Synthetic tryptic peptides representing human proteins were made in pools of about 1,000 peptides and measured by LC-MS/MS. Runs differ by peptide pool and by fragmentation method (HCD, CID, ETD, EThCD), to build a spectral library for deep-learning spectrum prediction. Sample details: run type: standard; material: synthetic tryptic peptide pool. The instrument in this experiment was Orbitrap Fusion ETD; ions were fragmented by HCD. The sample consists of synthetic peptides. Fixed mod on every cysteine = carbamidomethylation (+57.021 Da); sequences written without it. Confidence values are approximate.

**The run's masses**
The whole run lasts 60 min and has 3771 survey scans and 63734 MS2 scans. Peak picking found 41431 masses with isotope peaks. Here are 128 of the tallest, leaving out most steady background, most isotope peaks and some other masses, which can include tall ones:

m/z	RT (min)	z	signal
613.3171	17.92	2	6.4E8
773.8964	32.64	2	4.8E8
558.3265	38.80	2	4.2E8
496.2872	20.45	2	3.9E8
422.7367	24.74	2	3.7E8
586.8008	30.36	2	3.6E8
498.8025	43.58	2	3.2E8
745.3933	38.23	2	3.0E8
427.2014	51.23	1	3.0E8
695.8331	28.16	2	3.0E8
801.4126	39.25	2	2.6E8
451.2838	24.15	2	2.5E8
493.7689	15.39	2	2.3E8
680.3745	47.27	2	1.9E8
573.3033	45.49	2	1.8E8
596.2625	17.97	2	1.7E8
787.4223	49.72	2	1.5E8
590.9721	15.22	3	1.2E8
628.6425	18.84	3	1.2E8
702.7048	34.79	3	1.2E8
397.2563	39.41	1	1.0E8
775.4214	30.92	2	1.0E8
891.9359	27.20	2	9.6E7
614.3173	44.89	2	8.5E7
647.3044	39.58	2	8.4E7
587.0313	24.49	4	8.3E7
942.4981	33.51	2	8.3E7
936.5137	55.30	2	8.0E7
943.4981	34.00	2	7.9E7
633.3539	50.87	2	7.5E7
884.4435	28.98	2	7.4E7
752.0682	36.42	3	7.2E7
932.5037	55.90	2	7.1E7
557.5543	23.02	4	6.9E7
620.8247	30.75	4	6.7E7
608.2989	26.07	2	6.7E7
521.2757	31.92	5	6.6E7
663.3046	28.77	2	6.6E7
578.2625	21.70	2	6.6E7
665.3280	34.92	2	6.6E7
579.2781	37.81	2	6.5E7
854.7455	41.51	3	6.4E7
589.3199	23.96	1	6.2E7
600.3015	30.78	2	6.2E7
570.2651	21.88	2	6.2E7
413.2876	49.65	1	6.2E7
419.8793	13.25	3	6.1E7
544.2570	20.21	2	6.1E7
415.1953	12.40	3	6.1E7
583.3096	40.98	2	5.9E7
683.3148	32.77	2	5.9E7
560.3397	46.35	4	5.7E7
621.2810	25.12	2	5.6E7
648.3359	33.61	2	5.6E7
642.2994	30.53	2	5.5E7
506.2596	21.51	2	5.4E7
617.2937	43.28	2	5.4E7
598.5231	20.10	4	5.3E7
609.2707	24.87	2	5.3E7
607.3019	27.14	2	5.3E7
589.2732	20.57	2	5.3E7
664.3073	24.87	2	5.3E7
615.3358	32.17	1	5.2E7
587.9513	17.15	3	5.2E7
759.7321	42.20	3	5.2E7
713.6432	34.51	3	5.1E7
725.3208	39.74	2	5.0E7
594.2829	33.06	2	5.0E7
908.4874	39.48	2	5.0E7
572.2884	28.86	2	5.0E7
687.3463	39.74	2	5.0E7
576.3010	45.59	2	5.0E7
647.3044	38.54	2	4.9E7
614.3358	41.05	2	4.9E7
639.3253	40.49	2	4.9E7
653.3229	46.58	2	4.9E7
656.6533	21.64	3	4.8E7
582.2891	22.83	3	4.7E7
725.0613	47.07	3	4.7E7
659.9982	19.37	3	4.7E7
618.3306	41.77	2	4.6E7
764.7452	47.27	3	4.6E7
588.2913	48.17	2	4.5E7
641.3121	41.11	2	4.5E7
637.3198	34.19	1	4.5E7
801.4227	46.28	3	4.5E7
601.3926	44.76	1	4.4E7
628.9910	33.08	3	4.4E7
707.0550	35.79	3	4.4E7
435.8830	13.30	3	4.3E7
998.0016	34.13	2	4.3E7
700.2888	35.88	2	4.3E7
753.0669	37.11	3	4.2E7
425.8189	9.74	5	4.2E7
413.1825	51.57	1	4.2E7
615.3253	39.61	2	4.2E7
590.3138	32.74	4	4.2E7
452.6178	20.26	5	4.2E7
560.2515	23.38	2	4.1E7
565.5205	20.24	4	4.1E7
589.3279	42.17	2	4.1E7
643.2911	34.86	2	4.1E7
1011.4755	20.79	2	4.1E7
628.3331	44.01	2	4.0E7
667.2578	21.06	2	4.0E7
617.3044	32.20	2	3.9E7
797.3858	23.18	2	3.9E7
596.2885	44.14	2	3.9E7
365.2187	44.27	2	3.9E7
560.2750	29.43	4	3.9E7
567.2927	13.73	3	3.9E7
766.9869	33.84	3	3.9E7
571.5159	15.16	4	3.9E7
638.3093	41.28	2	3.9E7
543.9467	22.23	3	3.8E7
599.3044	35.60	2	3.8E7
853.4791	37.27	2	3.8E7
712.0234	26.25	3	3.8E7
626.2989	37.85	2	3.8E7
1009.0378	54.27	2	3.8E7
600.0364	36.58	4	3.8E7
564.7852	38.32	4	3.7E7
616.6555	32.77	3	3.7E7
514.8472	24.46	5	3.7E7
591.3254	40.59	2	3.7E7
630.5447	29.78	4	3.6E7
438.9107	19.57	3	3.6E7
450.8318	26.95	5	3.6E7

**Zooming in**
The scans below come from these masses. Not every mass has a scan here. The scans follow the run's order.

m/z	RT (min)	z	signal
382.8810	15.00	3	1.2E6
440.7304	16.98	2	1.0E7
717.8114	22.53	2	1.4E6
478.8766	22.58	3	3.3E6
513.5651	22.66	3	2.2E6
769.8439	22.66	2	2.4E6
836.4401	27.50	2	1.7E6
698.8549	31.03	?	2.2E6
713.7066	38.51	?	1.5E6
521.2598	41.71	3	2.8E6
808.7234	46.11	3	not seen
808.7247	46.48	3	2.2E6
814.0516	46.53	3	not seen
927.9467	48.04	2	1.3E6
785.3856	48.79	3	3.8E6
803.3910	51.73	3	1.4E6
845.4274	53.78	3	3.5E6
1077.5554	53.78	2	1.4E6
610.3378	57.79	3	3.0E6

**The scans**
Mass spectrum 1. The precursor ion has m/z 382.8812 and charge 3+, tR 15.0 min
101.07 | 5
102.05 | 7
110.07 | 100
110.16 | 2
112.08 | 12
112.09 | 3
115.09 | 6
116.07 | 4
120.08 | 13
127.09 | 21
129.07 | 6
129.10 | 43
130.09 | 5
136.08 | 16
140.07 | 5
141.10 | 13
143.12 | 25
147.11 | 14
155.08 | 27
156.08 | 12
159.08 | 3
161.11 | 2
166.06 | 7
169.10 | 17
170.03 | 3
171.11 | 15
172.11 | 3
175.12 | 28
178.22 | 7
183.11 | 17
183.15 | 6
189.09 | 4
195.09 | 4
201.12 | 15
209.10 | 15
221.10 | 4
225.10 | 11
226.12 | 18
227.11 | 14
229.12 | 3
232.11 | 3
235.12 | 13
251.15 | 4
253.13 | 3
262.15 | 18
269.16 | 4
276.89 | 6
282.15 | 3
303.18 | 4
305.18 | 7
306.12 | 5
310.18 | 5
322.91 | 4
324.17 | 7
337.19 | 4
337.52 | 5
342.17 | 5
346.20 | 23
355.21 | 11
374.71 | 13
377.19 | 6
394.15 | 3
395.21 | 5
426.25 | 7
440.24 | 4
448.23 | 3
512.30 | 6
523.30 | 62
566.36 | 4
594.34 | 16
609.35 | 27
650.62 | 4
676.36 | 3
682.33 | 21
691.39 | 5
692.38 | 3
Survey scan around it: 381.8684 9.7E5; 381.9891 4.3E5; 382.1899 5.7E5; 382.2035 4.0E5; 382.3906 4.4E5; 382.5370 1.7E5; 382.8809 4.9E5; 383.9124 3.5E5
Putative peptide: EVVAGPAPAHAK (very high)
Assignments: {"a1": 102.05, "imm. H": 110.07, "y1-H2O": 129.10, "y1-NH3": 130.09, "y1": 147.11, "a2": 201.12, "internal AGP": 226.12, "b2": 229.12, "y5++": 262.15, "b3-H2O": 310.18, "internal PAPA": 337.19, "y7++": 346.20, "y3": 355.21, "y8++": 374.71, "internal APAH": 377.19, "y4": 426.25, "y5": 523.30, "y6": 594.34, "y7": 691.39}

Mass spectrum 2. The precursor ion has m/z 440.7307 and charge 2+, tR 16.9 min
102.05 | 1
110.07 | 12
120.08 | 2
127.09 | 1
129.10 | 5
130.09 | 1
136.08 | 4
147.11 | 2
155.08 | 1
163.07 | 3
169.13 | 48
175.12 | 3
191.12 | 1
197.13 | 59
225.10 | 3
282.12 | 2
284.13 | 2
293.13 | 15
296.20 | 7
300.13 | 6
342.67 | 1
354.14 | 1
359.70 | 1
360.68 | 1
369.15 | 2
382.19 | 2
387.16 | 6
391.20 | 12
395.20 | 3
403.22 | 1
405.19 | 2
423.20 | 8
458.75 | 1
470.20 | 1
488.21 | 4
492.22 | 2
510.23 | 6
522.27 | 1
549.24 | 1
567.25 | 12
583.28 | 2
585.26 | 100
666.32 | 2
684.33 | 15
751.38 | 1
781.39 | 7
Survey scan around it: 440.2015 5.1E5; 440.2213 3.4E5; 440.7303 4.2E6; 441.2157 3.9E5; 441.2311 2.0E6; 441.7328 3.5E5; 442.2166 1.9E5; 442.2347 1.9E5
Putative peptide: VPVPTSHSG (very high)
Assignments: {"imm. H": 110.07, "y2": 163.07, "a2": 169.13, "b2": 197.13, "internal SH": 225.10, "y3-H2O": 282.12, "y6-H2O++": 284.13, "y6++": 293.13, "b3": 296.20, "y3": 300.13, "y7++": 342.67, "b7++": 359.70, "y4-H2O": 369.15, "y8-H2O++": 382.19, "y4": 387.16, "y8++": 391.20, "b8++": 403.22, "internal PTSH": 423.20, "y5-H2O": 470.20, "y5": 488.21, "internal PTSHS": 510.23, "y6-H2O": 567.25, "y6": 585.26, "y7-H2O": 666.32, "y7": 684.33, "y8": 781.39}

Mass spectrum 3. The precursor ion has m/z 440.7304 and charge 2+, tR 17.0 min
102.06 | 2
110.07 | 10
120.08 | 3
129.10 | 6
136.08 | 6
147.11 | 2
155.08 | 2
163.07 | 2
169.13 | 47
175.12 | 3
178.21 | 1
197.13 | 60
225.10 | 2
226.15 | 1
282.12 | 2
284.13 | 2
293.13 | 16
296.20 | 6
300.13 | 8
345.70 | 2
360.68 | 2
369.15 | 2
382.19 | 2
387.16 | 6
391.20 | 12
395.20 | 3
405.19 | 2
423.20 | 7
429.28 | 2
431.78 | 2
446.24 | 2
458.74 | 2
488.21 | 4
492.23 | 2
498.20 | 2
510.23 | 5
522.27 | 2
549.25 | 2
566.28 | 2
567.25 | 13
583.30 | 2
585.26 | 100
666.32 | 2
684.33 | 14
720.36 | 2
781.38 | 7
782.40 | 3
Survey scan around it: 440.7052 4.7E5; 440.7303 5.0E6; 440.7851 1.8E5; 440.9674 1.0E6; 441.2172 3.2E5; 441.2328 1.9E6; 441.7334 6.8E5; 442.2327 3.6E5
Same precursor as scan 2 and at about the same time. Recurring here: scan 2's y3, y4, y5, y6, y6++, y7, y8 and y8++.
Putative peptide: VPVPTSHSG (very high)
Assignments: {"imm. H": 110.07, "y2": 163.07, "a2": 169.13, "b2": 197.13, "internal SH": 225.10, "y3-H2O": 282.12, "y6-H2O++": 284.13, "y6++": 293.13, "b3": 296.20, "y3": 300.13, "y4-H2O": 369.15, "y8-H2O++": 382.19, "y4": 387.16, "y8++": 391.20, "internal PTSH": 423.20, "y5": 488.21, "internal PTSHS": 510.23, "y6-H2O": 567.25, "y6": 585.26, "y7-H2O": 666.32, "y7": 684.33, "y8": 781.38, "y8 iso1": 782.40}

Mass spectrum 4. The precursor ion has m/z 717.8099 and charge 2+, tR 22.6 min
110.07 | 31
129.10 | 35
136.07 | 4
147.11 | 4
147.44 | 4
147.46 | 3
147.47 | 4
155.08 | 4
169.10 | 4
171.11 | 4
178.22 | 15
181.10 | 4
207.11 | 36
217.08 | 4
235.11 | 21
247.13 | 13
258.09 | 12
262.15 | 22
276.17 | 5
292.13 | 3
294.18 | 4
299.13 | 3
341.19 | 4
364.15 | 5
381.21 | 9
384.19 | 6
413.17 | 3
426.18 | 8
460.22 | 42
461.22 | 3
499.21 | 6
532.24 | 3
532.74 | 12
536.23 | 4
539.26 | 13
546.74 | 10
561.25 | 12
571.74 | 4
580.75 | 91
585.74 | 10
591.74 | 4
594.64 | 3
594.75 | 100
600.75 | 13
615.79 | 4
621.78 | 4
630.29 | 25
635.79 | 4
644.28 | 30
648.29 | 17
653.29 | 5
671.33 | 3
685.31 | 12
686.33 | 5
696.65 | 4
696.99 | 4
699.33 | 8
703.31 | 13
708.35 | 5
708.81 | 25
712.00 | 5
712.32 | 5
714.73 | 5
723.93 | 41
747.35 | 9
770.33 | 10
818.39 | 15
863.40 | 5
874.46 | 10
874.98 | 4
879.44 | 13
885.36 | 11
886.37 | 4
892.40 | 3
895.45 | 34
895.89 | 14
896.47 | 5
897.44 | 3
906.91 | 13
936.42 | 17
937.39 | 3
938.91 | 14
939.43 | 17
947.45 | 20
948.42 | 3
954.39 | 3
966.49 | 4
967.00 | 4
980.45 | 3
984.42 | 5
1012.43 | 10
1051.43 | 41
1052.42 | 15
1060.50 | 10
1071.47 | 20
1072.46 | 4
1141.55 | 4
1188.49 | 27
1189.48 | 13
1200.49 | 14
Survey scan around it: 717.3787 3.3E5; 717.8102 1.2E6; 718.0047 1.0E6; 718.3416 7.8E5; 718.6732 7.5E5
Putative peptide: SFESVDRDDHVE (very high)
Assignments: {"imm. H": 110.07, "a2": 207.11, "b2": 235.11, "y2": 247.13, "b3": 364.15, "y3": 384.19, "y4": 499.21, "b5-H2O": 532.24, "y9++": 536.23, "b10-H2O++": 585.74, "y10-H2O++": 591.74, "b10++": 594.75, "y10++": 600.75, "b11-NH3++": 635.79, "b11++": 644.28, "precursor-H2O++": 708.81, "y6": 770.33, "y7": 885.36, "y7 iso1": 886.37, "b8": 936.42, "y8": 984.42, "b9": 1051.43, "y9": 1071.47, "y9 iso1": 1072.46, "b10": 1188.49, "b10 iso1": 1189.48, "y10": 1200.49}

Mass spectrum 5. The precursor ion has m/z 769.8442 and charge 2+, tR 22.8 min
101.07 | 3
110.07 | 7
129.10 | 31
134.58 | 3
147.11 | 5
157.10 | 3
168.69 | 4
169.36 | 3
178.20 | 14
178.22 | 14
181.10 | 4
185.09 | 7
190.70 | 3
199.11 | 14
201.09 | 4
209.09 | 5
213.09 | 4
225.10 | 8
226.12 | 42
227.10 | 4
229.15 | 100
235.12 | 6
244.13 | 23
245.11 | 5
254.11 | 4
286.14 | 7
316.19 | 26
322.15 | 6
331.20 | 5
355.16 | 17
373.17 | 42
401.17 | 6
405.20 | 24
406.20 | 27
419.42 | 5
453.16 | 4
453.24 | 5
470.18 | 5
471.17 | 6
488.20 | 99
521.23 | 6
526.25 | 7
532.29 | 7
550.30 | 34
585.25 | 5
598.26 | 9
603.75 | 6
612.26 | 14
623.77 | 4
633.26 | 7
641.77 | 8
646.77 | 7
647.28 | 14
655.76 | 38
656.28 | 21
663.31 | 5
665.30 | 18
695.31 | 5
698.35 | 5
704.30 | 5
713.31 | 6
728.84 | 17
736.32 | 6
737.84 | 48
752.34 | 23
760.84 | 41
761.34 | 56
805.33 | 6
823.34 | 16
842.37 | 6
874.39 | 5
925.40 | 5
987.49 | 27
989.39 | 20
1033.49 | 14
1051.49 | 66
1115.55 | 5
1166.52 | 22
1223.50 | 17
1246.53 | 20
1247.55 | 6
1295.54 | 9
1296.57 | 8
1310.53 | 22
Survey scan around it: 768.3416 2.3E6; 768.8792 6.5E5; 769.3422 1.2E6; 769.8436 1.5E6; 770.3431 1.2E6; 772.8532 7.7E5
Putative peptide: DKEDPQEM(ox)PHSPL (very high)
Assignments: {"imm. Q": 101.07, "imm. H": 110.07, "internal SP-CO": 157.10, "internal SP": 185.09, "internal DP": 213.09, "internal HS": 225.10, "b2-H2O": 226.12, "b2-NH3": 227.10, "y2": 229.15, "internal PH": 235.12, "b2": 244.13, "y3": 316.19, "internal PHS": 322.15, "b3-H2O": 355.16, "b3": 373.17, "y4": 453.24, "b4-H2O": 470.18, "b4-NH3": 471.17, "b4": 488.20, "y9++": 526.25, "y5-H2O": 532.29, "y5": 550.30, "b5": 585.25, "b10-NH3++": 603.75, "b10++": 612.26, "b11-H2O++": 646.77, "b11++": 655.76, "b11++ iso1": 656.28, "b6-H2O": 695.31, "b12++": 704.30, "b6": 713.31, "internal PQEM(ox)PH": 736.32, "precursor-CH4SO++": 737.84, "precursor-H2O++": 760.84, "precursor-NH3++": 761.34, "b7": 842.37, "b8-CH4SO": 925.40, "y9-CH4SO": 987.49, "b8": 989.39, "y9-H2O": 1033.49, "y9": 1051.49, "y10": 1166.52, "b10": 1223.50, "b11-CH4SO": 1246.53, "y11": 1295.54, "b11": 1310.53}

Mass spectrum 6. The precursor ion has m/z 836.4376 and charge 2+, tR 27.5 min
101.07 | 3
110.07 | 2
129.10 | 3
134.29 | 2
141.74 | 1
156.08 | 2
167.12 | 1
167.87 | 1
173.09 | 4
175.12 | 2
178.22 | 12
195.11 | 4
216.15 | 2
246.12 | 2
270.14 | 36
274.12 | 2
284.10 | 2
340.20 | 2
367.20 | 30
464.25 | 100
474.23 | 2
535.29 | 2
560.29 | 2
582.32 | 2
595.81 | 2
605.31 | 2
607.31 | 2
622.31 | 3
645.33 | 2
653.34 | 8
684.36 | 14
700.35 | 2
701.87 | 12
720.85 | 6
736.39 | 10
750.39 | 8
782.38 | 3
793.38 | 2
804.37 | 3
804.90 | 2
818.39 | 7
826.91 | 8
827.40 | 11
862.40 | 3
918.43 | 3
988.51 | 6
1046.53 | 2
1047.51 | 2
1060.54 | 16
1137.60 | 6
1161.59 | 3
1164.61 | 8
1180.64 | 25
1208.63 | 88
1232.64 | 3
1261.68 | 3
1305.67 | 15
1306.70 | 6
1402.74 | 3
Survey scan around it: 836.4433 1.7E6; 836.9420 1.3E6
Putative peptide: TRSEPLPPSATAPPPPG (high)
Assignments: {"internal PP-CO": 167.12, "y2": 173.09, "internal PP": 195.11, "y3": 270.14, "y4": 367.20, "y5": 464.25, "b4": 474.23, "y6": 535.29, "b11-H2O++": 560.29, "b12-H2O++": 595.81, "b13++": 653.34, "b6": 684.36, "b14++": 701.87, "b15++": 750.39, "y11": 988.51, "y13-H2O": 1180.64, "b12": 1208.63, "b13": 1305.67, "b13 iso1": 1306.70, "b14": 1402.74}

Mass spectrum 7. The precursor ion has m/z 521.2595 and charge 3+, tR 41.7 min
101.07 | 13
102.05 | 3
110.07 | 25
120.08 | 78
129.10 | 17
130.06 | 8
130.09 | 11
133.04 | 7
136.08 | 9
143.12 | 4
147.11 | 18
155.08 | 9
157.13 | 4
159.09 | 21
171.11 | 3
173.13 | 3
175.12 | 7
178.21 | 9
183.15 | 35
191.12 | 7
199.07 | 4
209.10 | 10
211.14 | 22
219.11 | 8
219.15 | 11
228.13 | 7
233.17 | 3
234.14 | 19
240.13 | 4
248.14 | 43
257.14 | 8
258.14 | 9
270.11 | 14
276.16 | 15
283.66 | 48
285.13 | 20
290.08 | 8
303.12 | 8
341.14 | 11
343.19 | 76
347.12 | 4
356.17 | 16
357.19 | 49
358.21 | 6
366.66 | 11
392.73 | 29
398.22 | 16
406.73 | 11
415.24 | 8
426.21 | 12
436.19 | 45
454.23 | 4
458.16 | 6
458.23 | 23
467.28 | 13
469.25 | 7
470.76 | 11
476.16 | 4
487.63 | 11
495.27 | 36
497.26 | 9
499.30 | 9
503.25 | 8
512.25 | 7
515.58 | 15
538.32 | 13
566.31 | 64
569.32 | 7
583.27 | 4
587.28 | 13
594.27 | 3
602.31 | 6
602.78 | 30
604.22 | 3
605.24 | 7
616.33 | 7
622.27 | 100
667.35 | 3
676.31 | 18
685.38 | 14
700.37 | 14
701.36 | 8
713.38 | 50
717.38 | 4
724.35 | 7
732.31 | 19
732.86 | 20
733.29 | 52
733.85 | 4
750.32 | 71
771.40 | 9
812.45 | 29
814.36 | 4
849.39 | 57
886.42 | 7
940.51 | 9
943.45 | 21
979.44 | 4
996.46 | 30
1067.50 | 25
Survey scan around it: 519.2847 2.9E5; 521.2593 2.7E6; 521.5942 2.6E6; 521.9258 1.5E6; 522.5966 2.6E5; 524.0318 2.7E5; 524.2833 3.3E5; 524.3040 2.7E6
Putative peptide: PLFHAFVQWCEK (very high)
Assignments: {"imm. Q": 101.07, "imm. E": 102.05, "imm. H": 110.07, "imm. F": 120.08, "y1-H2O": 129.10, "y1-NH3": 130.09, "imm. C(cam)": 133.04, "y1": 147.11, "imm. W": 159.09, "a2": 183.15, "internal AF-CO": 191.12, "internal HA": 209.10, "b2": 211.14, "internal AF": 219.11, "internal VQ": 228.13, "b4++": 248.14, "internal FH-CO": 257.14, "y2-H2O": 258.14, "y2": 276.16, "b5++": 283.66, "internal FH": 285.13, "internal CE": 290.08, "y4-NH3++": 303.12, "internal WC": 347.12, "internal FHA": 356.17, "b6++": 357.19, "b3": 358.21, "y5-H2O++": 366.66, "internal LFH": 398.22, "b7++": 406.73, "y3": 436.19, "internal WCE-H2O": 458.16, "a4": 467.28, "internal LFHA": 469.25, "b8++": 470.76, "internal WCE": 476.16, "b4": 495.27, "precursor-NH3+++": 515.58, "a5": 538.32, "b5": 566.31, "y9-NH3++": 594.27, "y9++": 602.78, "internal QWCE": 604.22, "y4-NH3": 605.24, "y4": 622.27, "y10++": 676.31, "a6": 685.38, "b6": 713.38, "y11-NH3++": 724.35, "y5-H2O": 732.31, "y11++": 732.86, "y5-NH3": 733.29, "y5": 750.32, "b7": 812.45, "y6": 849.39, "b8": 940.51, "y7-NH3": 979.44, "y7": 996.46, "y8": 1067.50}

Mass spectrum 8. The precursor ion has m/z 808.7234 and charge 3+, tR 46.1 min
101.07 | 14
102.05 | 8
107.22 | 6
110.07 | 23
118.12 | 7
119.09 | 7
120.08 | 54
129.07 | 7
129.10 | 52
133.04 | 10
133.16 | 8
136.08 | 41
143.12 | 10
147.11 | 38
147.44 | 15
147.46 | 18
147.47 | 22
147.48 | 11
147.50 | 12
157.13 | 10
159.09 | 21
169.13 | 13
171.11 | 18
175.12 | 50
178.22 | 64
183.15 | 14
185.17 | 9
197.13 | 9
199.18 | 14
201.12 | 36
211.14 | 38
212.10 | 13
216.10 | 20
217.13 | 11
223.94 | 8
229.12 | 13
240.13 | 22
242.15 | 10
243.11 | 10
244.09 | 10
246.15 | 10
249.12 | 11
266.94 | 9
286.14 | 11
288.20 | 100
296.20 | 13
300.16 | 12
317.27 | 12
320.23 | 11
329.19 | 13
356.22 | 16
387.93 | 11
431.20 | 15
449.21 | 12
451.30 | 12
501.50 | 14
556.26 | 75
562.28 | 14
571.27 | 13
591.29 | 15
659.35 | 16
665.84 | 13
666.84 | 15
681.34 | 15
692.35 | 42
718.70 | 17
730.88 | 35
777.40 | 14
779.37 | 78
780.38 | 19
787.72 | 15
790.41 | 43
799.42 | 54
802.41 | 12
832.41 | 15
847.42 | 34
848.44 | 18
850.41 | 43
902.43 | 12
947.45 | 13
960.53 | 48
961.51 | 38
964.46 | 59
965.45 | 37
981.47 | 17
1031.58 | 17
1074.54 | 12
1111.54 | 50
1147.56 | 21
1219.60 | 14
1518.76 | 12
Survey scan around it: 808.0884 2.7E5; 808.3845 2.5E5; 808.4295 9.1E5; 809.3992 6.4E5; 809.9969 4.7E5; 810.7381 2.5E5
Putative peptide: EKPSPSM(ox)FGELLQNASTMGDLR (high)
Assignments: {"imm. Q": 101.07, "a1": 102.05, "imm. F": 120.08, "y1": 175.12, "b2-H2O": 240.13, "internal GDL": 286.14, "y2": 288.20, "internal GEL": 300.16, "internal ELL": 356.22, "y5": 591.29, "b12++": 666.84, "y6": 692.35, "b13++": 730.88, "y7": 779.37, "y7 iso1": 780.38, "y8-H2O": 832.41, "y8": 850.41, "b8-H2O": 902.43, "y9-NH3": 947.45, "y9": 964.46, "y9 iso1": 965.45, "y10-H2O": 1074.54, "b11": 1219.60}

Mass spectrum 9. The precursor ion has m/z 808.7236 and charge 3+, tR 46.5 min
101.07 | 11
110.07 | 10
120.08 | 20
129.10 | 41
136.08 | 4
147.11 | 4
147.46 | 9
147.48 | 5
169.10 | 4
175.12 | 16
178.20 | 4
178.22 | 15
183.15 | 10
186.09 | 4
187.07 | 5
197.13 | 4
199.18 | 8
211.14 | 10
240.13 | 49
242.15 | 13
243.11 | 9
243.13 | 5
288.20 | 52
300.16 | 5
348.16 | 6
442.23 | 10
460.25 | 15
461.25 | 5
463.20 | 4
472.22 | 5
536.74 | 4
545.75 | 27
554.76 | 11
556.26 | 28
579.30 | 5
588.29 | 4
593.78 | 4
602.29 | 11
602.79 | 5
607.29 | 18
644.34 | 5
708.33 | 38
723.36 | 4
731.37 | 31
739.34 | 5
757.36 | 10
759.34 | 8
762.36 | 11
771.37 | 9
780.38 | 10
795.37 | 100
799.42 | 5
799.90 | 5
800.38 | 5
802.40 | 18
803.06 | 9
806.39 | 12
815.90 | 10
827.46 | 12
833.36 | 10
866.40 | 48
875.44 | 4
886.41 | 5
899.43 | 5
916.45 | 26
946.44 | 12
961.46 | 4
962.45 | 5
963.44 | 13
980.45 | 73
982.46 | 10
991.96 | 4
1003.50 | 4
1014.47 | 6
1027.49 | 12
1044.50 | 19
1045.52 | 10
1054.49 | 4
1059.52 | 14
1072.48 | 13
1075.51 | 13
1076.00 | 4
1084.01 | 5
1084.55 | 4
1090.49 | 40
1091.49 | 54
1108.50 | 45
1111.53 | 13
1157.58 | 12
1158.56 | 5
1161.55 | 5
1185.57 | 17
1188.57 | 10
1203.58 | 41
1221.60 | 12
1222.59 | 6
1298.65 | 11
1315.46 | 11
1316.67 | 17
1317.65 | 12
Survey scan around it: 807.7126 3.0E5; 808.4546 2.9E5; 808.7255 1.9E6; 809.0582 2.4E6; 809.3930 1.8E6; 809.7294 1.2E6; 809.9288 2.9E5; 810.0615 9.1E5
Putative peptide: EKPSPSMFGELLQNASTM(ox)GDLR (very high)
Assignments: {"imm. Q": 101.07, "imm. F": 120.08, "b3-H2O++": 169.10, "y1": 175.12, "internal NA": 186.09, "internal GE": 187.07, "b2-H2O": 240.13, "internal LQ": 242.15, "internal QN": 243.11, "internal EL": 243.13, "y2": 288.20, "internal GEL": 300.16, "b4": 442.23, "y4": 460.25, "internal PSMF": 463.20, "b9-H2O++": 472.22, "b10-H2O++": 536.74, "b10++": 545.75, "y10++": 554.76, "b11-NH3++": 593.78, "b11++": 602.29, "y11-NH3++": 602.79, "y5": 607.29, "y6-CH4SO": 644.34, "y6": 708.33, "y13-H2O++": 723.36, "y7-CH4SO": 731.37, "b7-H2O": 739.34, "b7": 757.36, "b14-NH3++": 771.37, "y7": 795.37, "y8-CH4SO": 802.40, "precursor-NH3+++": 803.06, "b15-H2O++": 806.39, "y8": 866.40, "b8-H2O": 886.41, "y9-CH4SO": 916.45, "b9": 961.46, "y9-H2O": 962.45, "y9-NH3": 963.44, "y9": 980.45, "y18++": 991.96, "y10-CH4SO": 1044.50, "y10-CH4SO iso1": 1045.52, "b10-H2O": 1072.48, "y20-NH3++": 1075.51, "y20-NH3++ iso1": 1076.00, "y20++": 1084.01, "b10": 1090.49, "y10-NH3": 1091.49, "y10": 1108.50, "y11-CH4SO": 1157.58, "b11-H2O": 1185.57, "b11": 1203.58, "y11": 1221.60, "y11 iso1": 1222.59, "b12-H2O": 1298.65, "b12": 1316.67, "y12-NH3": 1317.65}

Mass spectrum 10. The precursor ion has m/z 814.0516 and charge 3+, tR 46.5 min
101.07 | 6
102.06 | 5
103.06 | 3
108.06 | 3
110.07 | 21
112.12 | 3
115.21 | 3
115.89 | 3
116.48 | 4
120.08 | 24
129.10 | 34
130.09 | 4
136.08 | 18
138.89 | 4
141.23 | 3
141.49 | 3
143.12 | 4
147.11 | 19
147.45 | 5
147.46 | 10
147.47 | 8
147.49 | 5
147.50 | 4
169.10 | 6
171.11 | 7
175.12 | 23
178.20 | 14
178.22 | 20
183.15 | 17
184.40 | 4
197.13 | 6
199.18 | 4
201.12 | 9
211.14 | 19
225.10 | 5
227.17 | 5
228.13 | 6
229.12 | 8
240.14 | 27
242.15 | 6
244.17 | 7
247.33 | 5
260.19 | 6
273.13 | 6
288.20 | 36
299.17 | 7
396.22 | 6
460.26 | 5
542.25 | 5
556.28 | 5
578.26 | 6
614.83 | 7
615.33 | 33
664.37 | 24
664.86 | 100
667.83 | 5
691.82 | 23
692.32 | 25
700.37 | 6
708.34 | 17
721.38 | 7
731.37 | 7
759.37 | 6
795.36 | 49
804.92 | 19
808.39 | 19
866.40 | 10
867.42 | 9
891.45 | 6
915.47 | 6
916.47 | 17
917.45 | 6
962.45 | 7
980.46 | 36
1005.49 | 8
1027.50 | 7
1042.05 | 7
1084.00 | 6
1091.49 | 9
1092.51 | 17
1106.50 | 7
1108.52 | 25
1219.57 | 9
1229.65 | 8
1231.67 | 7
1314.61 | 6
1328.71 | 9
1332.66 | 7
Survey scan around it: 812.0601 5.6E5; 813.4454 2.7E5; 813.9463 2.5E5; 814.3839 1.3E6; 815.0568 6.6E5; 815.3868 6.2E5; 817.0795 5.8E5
Relative to scan 9, the neutral mass is about 15.98 Da heavier. Shared peaks include scan 9's y1, y2, y4, y6, y7, y8, y9 and y10. Shifted by that mass: that scan's b11 to 1219.57, b12 to 1332.66.
Putative peptide: EKPSPSM(ox)FGELLQNASTM(ox)GDLR (high)
Assignments: {"imm. Q": 101.07, "a1": 102.06, "imm. F": 120.08, "b3-H2O++": 169.10, "y1": 175.12, "b2-H2O": 240.14, "y2": 288.20, "y4": 460.26, "y12++": 667.83, "y6": 708.34, "y7-CH4SO": 731.37, "y7": 795.36, "precursor-NH3+++": 808.39, "y8": 866.40, "b17++": 917.45, "y9-H2O": 962.45, "y9": 980.46, "y10-NH3": 1091.49, "b10": 1106.50, "y10": 1108.52, "b11": 1219.57, "b12-H2O": 1314.61, "b12": 1332.66}

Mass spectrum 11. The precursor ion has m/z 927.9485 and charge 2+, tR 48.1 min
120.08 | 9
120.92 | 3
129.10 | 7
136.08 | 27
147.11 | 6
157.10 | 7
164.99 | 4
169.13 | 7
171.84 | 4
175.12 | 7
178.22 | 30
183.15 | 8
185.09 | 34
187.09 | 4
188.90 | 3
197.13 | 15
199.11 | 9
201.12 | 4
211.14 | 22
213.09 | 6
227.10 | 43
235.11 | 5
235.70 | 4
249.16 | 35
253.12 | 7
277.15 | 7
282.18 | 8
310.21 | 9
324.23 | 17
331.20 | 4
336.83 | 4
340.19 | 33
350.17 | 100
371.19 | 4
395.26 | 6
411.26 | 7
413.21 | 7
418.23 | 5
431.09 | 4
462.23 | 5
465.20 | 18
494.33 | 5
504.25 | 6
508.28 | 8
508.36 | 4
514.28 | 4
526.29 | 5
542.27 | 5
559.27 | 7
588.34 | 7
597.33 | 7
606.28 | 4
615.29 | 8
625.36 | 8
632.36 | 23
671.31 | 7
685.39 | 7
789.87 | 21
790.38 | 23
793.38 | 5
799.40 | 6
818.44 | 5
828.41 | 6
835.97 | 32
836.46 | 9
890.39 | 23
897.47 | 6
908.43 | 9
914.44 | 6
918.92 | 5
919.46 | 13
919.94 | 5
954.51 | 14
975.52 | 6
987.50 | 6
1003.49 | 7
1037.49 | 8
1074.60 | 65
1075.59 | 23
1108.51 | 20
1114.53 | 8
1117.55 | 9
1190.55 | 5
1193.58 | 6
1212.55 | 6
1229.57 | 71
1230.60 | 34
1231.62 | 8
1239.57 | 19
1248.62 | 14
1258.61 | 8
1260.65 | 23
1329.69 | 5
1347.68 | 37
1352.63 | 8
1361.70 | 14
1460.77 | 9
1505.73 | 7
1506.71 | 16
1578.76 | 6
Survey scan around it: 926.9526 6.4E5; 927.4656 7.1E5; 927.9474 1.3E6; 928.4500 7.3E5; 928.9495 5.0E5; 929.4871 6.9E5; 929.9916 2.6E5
Putative peptide: YLPELMAEKDSLDPSF (very high)
Assignments: {"imm. F": 120.08, "imm. Y": 136.08, "y2-H2O": 235.11, "a2": 249.16, "y2": 253.12, "b2": 277.15, "internal LPE": 340.19, "y3": 350.17, "internal SLDP": 413.21, "y4": 465.20, "internal PELMA": 542.27, "internal PELMAE": 671.31, "y14++": 789.87, "y14++ iso1": 790.38, "b14-NH3++": 793.38, "b7": 818.44, "y8-H2O": 890.39, "y8": 908.43, "precursor-H2O++": 918.92, "precursor-NH3++": 919.46, "y9": 1037.49, "b9": 1075.59, "y10": 1108.51, "b10": 1190.55, "y11": 1239.57, "y12": 1352.63, "b13": 1505.73, "y14": 1578.76}

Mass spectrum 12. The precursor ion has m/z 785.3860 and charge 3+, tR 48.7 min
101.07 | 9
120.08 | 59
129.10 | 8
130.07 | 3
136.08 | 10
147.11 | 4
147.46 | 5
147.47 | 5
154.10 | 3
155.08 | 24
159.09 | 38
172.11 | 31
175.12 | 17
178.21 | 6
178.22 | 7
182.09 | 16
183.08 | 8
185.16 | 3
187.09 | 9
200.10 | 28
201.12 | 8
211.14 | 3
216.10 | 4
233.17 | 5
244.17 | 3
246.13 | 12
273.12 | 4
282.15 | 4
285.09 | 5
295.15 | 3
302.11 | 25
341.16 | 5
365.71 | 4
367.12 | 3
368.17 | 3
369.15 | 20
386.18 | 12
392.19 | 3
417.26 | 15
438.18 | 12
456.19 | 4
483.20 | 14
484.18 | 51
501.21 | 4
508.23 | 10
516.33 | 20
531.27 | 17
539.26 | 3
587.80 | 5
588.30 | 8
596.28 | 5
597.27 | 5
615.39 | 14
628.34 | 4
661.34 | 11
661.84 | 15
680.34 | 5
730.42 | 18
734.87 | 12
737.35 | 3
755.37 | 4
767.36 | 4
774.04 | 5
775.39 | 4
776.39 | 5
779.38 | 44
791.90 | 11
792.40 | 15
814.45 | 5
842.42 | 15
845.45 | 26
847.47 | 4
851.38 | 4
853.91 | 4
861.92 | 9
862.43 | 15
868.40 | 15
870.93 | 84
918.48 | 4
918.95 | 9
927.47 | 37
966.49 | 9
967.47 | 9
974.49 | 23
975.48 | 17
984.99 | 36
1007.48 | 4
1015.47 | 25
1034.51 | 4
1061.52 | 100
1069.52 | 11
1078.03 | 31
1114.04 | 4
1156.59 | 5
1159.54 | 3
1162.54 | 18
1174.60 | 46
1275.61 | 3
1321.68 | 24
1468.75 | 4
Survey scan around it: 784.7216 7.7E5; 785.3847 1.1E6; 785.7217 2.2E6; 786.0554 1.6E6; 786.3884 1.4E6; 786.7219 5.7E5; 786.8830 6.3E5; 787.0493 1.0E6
Putative peptide: QAWDLGTNFFLSEDDVVNKR (very high)
Assignments: {"a1": 101.07, "imm. F": 120.08, "imm. W": 159.09, "a2": 172.11, "y1": 175.12, "b2-H2O": 182.09, "b2-NH3": 183.08, "b2": 200.10, "internal LS": 201.12, "internal TN": 216.10, "internal GTN": 273.12, "internal FF": 295.15, "internal WD": 302.11, "y6++": 365.71, "b3-H2O": 368.17, "b3-NH3": 369.15, "b3": 386.18, "y3": 417.26, "b4-H2O": 483.20, "b4-NH3": 484.18, "b4": 501.21, "y4": 516.33, "y9++": 531.27, "y10++": 587.80, "b5-H2O": 596.28, "b5-NH3": 597.27, "y5": 615.39, "y11++": 661.34, "y11++ iso1": 661.84, "y6": 730.42, "y12++": 734.87, "precursor-H2O+++": 779.38, "y13++": 791.90, "y13++ iso1": 792.40, "y14++": 842.42, "y7": 845.45, "y15-H2O++": 861.92, "y15-NH3++": 862.43, "b8-H2O": 868.40, "y15++": 870.93, "y16-H2O++": 918.48, "y16-NH3++": 918.95, "y16++": 927.47, "y8": 974.49, "y8 iso1": 975.48, "y17++": 984.99, "b9-H2O": 1015.47, "y9": 1061.52, "y18-NH3++": 1069.52, "y18++": 1078.03, "y10-H2O": 1156.59, "b10-H2O": 1162.54, "y10": 1174.60, "b11-H2O": 1275.61, "y11": 1321.68, "y12": 1468.75}

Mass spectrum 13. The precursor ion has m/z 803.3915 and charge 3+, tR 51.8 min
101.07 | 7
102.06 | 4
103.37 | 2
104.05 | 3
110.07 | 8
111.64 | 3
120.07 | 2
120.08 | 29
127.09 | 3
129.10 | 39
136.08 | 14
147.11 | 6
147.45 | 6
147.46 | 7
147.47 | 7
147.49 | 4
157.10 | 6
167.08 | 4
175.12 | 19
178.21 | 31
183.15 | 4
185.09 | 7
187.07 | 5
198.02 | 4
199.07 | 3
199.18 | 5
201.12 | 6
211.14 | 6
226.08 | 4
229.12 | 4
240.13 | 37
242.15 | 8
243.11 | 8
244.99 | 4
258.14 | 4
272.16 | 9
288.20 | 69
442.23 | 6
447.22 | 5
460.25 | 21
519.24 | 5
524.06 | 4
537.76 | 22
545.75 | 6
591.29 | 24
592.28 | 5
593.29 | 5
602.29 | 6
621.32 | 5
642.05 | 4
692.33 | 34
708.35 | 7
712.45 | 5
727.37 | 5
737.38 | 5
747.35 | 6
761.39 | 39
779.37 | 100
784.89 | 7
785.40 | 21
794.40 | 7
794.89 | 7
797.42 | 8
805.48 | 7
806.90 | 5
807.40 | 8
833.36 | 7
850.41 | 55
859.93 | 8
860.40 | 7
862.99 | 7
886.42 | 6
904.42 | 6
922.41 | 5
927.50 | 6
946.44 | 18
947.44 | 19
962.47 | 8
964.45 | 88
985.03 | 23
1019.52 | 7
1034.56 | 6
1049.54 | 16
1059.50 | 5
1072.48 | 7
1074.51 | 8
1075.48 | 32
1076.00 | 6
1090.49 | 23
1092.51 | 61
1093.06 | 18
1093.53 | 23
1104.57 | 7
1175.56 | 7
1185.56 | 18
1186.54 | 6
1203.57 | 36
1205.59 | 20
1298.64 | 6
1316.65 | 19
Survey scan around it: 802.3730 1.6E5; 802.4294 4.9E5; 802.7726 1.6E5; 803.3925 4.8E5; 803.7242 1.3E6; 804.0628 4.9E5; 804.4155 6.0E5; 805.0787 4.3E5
Against scan 8, this peptide measures about 16.00 Da lighter. Recurring here: that scan's y1, y2, y5, y6, y7, y8 and y9.
Putative peptide: EKPSPSMFGELLQNASTMGDLR (very high)
Assignments: {"imm. Q": 101.07, "a1": 102.06, "imm. M": 104.05, "imm. F": 120.08, "internal PS-CO": 157.10, "internal PS-H2O": 167.08, "y1": 175.12, "internal PS": 185.09, "internal GE": 187.07, "internal DL-CO": 201.12, "internal DL": 229.12, "b2-H2O": 240.13, "internal LQ": 242.15, "internal QN": 243.11, "y2": 288.20, "b4": 442.23, "internal FGEL": 447.22, "y4": 460.25, "y10-H2O++": 537.76, "b10++": 545.75, "y5": 591.29, "y5 iso1": 592.28, "b11-H2O++": 593.29, "b11++": 602.29, "y6": 692.33, "y7": 779.37, "y8": 850.41, "b8-H2O": 886.42, "b8": 904.42, "y9-H2O": 946.44, "y9-H2O iso1": 947.44, "y9": 964.45, "b10-H2O": 1072.48, "y10-NH3": 1075.48, "y20++": 1076.00, "b10": 1090.49, "y10": 1092.51, "y10 iso1": 1093.53, "a11": 1175.56, "b11-H2O": 1185.56, "b11-NH3": 1186.54, "b11": 1203.57, "y11": 1205.59, "b12-H2O": 1298.64, "b12": 1316.65}

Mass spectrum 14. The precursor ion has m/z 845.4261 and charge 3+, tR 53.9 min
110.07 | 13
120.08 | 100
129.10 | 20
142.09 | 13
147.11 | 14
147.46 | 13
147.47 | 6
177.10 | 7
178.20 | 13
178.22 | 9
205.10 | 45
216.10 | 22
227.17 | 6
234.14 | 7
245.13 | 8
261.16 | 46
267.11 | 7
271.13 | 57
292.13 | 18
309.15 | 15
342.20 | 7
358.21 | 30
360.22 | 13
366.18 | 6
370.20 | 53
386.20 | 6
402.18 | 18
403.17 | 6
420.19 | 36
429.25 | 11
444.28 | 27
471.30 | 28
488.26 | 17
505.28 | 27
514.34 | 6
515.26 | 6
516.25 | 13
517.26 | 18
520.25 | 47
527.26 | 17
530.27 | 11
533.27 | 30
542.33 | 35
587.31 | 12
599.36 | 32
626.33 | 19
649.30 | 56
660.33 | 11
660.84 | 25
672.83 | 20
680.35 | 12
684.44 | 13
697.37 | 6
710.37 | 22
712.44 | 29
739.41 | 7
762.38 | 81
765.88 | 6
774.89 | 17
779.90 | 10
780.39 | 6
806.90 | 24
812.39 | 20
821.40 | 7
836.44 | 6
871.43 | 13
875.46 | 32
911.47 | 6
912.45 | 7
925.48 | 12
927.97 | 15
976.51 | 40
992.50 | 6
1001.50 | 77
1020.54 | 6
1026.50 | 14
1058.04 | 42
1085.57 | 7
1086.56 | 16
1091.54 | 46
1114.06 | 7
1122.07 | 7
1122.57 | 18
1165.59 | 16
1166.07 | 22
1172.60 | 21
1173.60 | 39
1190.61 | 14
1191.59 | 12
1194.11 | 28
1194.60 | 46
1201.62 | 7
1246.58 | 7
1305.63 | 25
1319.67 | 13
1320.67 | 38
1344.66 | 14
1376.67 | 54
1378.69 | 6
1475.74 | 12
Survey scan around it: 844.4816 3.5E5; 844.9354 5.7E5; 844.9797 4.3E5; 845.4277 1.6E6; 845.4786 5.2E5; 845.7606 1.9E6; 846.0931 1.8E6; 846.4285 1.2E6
Putative peptide: FGSQIFIEHVADVDTLLECVNK (very high)
Assignments: {"imm. H": 110.07, "imm. F": 120.08, "y1-H2O": 129.10, "y1": 147.11, "a2": 177.10, "b2": 205.10, "internal SQ": 216.10, "internal LL": 227.17, "y2": 261.16, "internal EH": 267.11, "b3": 292.13, "y3": 360.22, "internal EHV": 366.18, "internal GSQI": 386.20, "b4-H2O": 402.18, "b4-NH3": 403.17, "b4": 420.19, "a5": 505.28, "b5-H2O": 515.26, "b5-NH3": 516.25, "y4": 520.25, "internal FIEH": 527.26, "b9++": 530.27, "b5": 533.27, "y10-NH3++": 587.31, "y5": 649.30, "b12++": 672.83, "b6": 680.35, "y6": 762.38, "b14++": 779.90, "b14++ iso1": 780.39, "y14++": 806.90, "b15-H2O++": 821.40, "y15++": 871.43, "y7": 875.46, "y16++": 927.97, "y8": 976.51, "y17-H2O++": 992.50, "y17++": 1001.50, "y18++": 1058.04, "y9": 1091.54, "y19++": 1122.07, "y19++ iso1": 1122.57, "y20++": 1165.59, "y10-H2O": 1172.60, "y10-NH3": 1173.60, "y10": 1190.61, "y10 iso1": 1191.59, "y21++": 1194.11, "b21++": 1194.60, "y11": 1305.63, "b12": 1344.66, "y12": 1376.67, "y13": 1475.74}

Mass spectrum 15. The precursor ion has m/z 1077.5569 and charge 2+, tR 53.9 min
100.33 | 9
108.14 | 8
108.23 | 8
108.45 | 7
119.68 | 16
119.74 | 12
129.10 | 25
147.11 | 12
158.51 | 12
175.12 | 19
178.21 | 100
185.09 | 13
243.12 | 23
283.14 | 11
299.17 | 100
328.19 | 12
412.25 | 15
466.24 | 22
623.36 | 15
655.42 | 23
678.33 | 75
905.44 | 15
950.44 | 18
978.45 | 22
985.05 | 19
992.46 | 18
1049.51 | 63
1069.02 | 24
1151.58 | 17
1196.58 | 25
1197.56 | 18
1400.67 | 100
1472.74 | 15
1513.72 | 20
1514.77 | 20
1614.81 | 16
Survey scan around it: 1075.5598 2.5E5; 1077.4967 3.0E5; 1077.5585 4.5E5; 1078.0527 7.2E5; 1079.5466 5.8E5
Putative peptide: NAIIQTIGFFGSNLPDYQR (very high)
Assignments: {"y1": 175.12, "b3": 299.17, "b4": 412.25, "y3": 466.24, "b6-H2O": 623.36, "y5": 678.33, "y7": 905.44, "y17++": 985.05, "y8": 992.46, "y9": 1049.51, "precursor-NH3++": 1069.02, "y10": 1196.58, "y12": 1400.67, "y13": 1513.72, "y14": 1614.81}

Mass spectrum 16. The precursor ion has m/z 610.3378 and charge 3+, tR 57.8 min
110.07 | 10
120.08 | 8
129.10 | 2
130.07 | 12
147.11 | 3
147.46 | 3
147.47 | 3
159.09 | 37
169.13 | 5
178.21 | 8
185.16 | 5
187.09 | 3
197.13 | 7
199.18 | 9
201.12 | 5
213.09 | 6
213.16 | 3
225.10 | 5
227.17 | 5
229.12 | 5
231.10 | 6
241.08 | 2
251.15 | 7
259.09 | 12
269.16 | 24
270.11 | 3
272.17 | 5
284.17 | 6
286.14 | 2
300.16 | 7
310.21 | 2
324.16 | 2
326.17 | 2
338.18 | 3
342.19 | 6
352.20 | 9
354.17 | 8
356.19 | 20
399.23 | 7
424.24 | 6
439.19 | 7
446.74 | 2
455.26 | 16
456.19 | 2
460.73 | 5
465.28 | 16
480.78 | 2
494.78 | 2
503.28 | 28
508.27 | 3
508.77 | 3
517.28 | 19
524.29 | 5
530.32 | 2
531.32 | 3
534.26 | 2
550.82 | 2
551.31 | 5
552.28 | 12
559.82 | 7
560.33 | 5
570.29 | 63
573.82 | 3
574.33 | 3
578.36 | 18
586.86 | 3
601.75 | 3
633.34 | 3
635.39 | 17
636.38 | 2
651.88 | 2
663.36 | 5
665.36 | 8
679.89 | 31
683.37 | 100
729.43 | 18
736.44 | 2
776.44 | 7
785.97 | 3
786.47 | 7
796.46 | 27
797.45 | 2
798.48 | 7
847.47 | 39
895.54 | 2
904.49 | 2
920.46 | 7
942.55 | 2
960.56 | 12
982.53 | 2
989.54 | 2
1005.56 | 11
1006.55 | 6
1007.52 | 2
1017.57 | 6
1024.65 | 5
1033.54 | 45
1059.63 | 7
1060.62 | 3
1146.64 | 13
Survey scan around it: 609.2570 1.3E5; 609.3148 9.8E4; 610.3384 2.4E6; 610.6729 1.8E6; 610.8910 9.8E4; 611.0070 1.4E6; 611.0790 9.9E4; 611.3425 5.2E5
Putative peptide: LTHLLGPDWLLDVSHL (very high)
Assignments: {"imm. H": 110.07, "imm. W": 159.09, "b2-H2O": 197.13, "internal LL-CO": 199.18, "internal LD-CO": 201.12, "internal PD": 213.09, "internal SH": 225.10, "internal LL": 227.17, "internal LD": 229.12, "y2-H2O": 251.15, "y2": 269.16, "internal GPD": 270.11, "internal VSH": 324.16, "y3-H2O": 338.18, "y6++": 342.19, "b3": 352.20, "y3": 356.19, "b8++": 424.24, "internal DVSH": 439.19, "y4": 455.26, "internal GPDW": 456.19, "b4": 465.28, "b9-H2O++": 508.27, "b9-H2O++ iso1": 508.77, "b9++": 517.28, "y5-H2O": 552.28, "y5": 570.29, "b10++": 573.82, "b10++ iso1": 574.33, "b5": 578.36, "b6": 635.39, "b6 iso1": 636.38, "y6-H2O": 665.36, "y6": 683.37, "y7": 796.46, "y7 iso1": 797.45, "b8": 847.47, "y8": 982.53, "a9": 1005.56, "a9 iso1": 1006.55, "b9": 1033.54, "b10": 1146.64}

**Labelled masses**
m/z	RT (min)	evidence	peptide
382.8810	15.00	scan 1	EVVAGPAPAHAK
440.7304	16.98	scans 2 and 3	VPVPTSHSG
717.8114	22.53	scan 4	SFESVDRDDHVE
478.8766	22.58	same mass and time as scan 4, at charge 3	SFESVDRDDHVE
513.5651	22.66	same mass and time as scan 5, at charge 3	DKEDPQEM(ox)PHSPL
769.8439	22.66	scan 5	DKEDPQEM(ox)PHSPL
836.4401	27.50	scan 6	TRSEPLPPSATAPPPPG
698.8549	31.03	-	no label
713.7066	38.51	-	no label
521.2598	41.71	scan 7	PLFHAFVQWCEK
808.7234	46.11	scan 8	EKPSPSM(ox)FGELLQNASTMGDLR
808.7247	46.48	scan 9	EKPSPSMFGELLQNASTM(ox)GDLR
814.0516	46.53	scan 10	EKPSPSM(ox)FGELLQNASTM(ox)GDLR
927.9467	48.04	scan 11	YLPELMAEKDSLDPSF
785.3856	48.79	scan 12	QAWDLGTNFFLSEDDVVNKR
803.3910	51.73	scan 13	EKPSPSMFGELLQNASTMGDLR
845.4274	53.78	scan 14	FGSQIFIEHVADVDTLLECVNK
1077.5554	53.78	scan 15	NAIIQTIGFFGSNLPDYQR
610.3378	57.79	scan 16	LTHLLGPDWLLDVSHL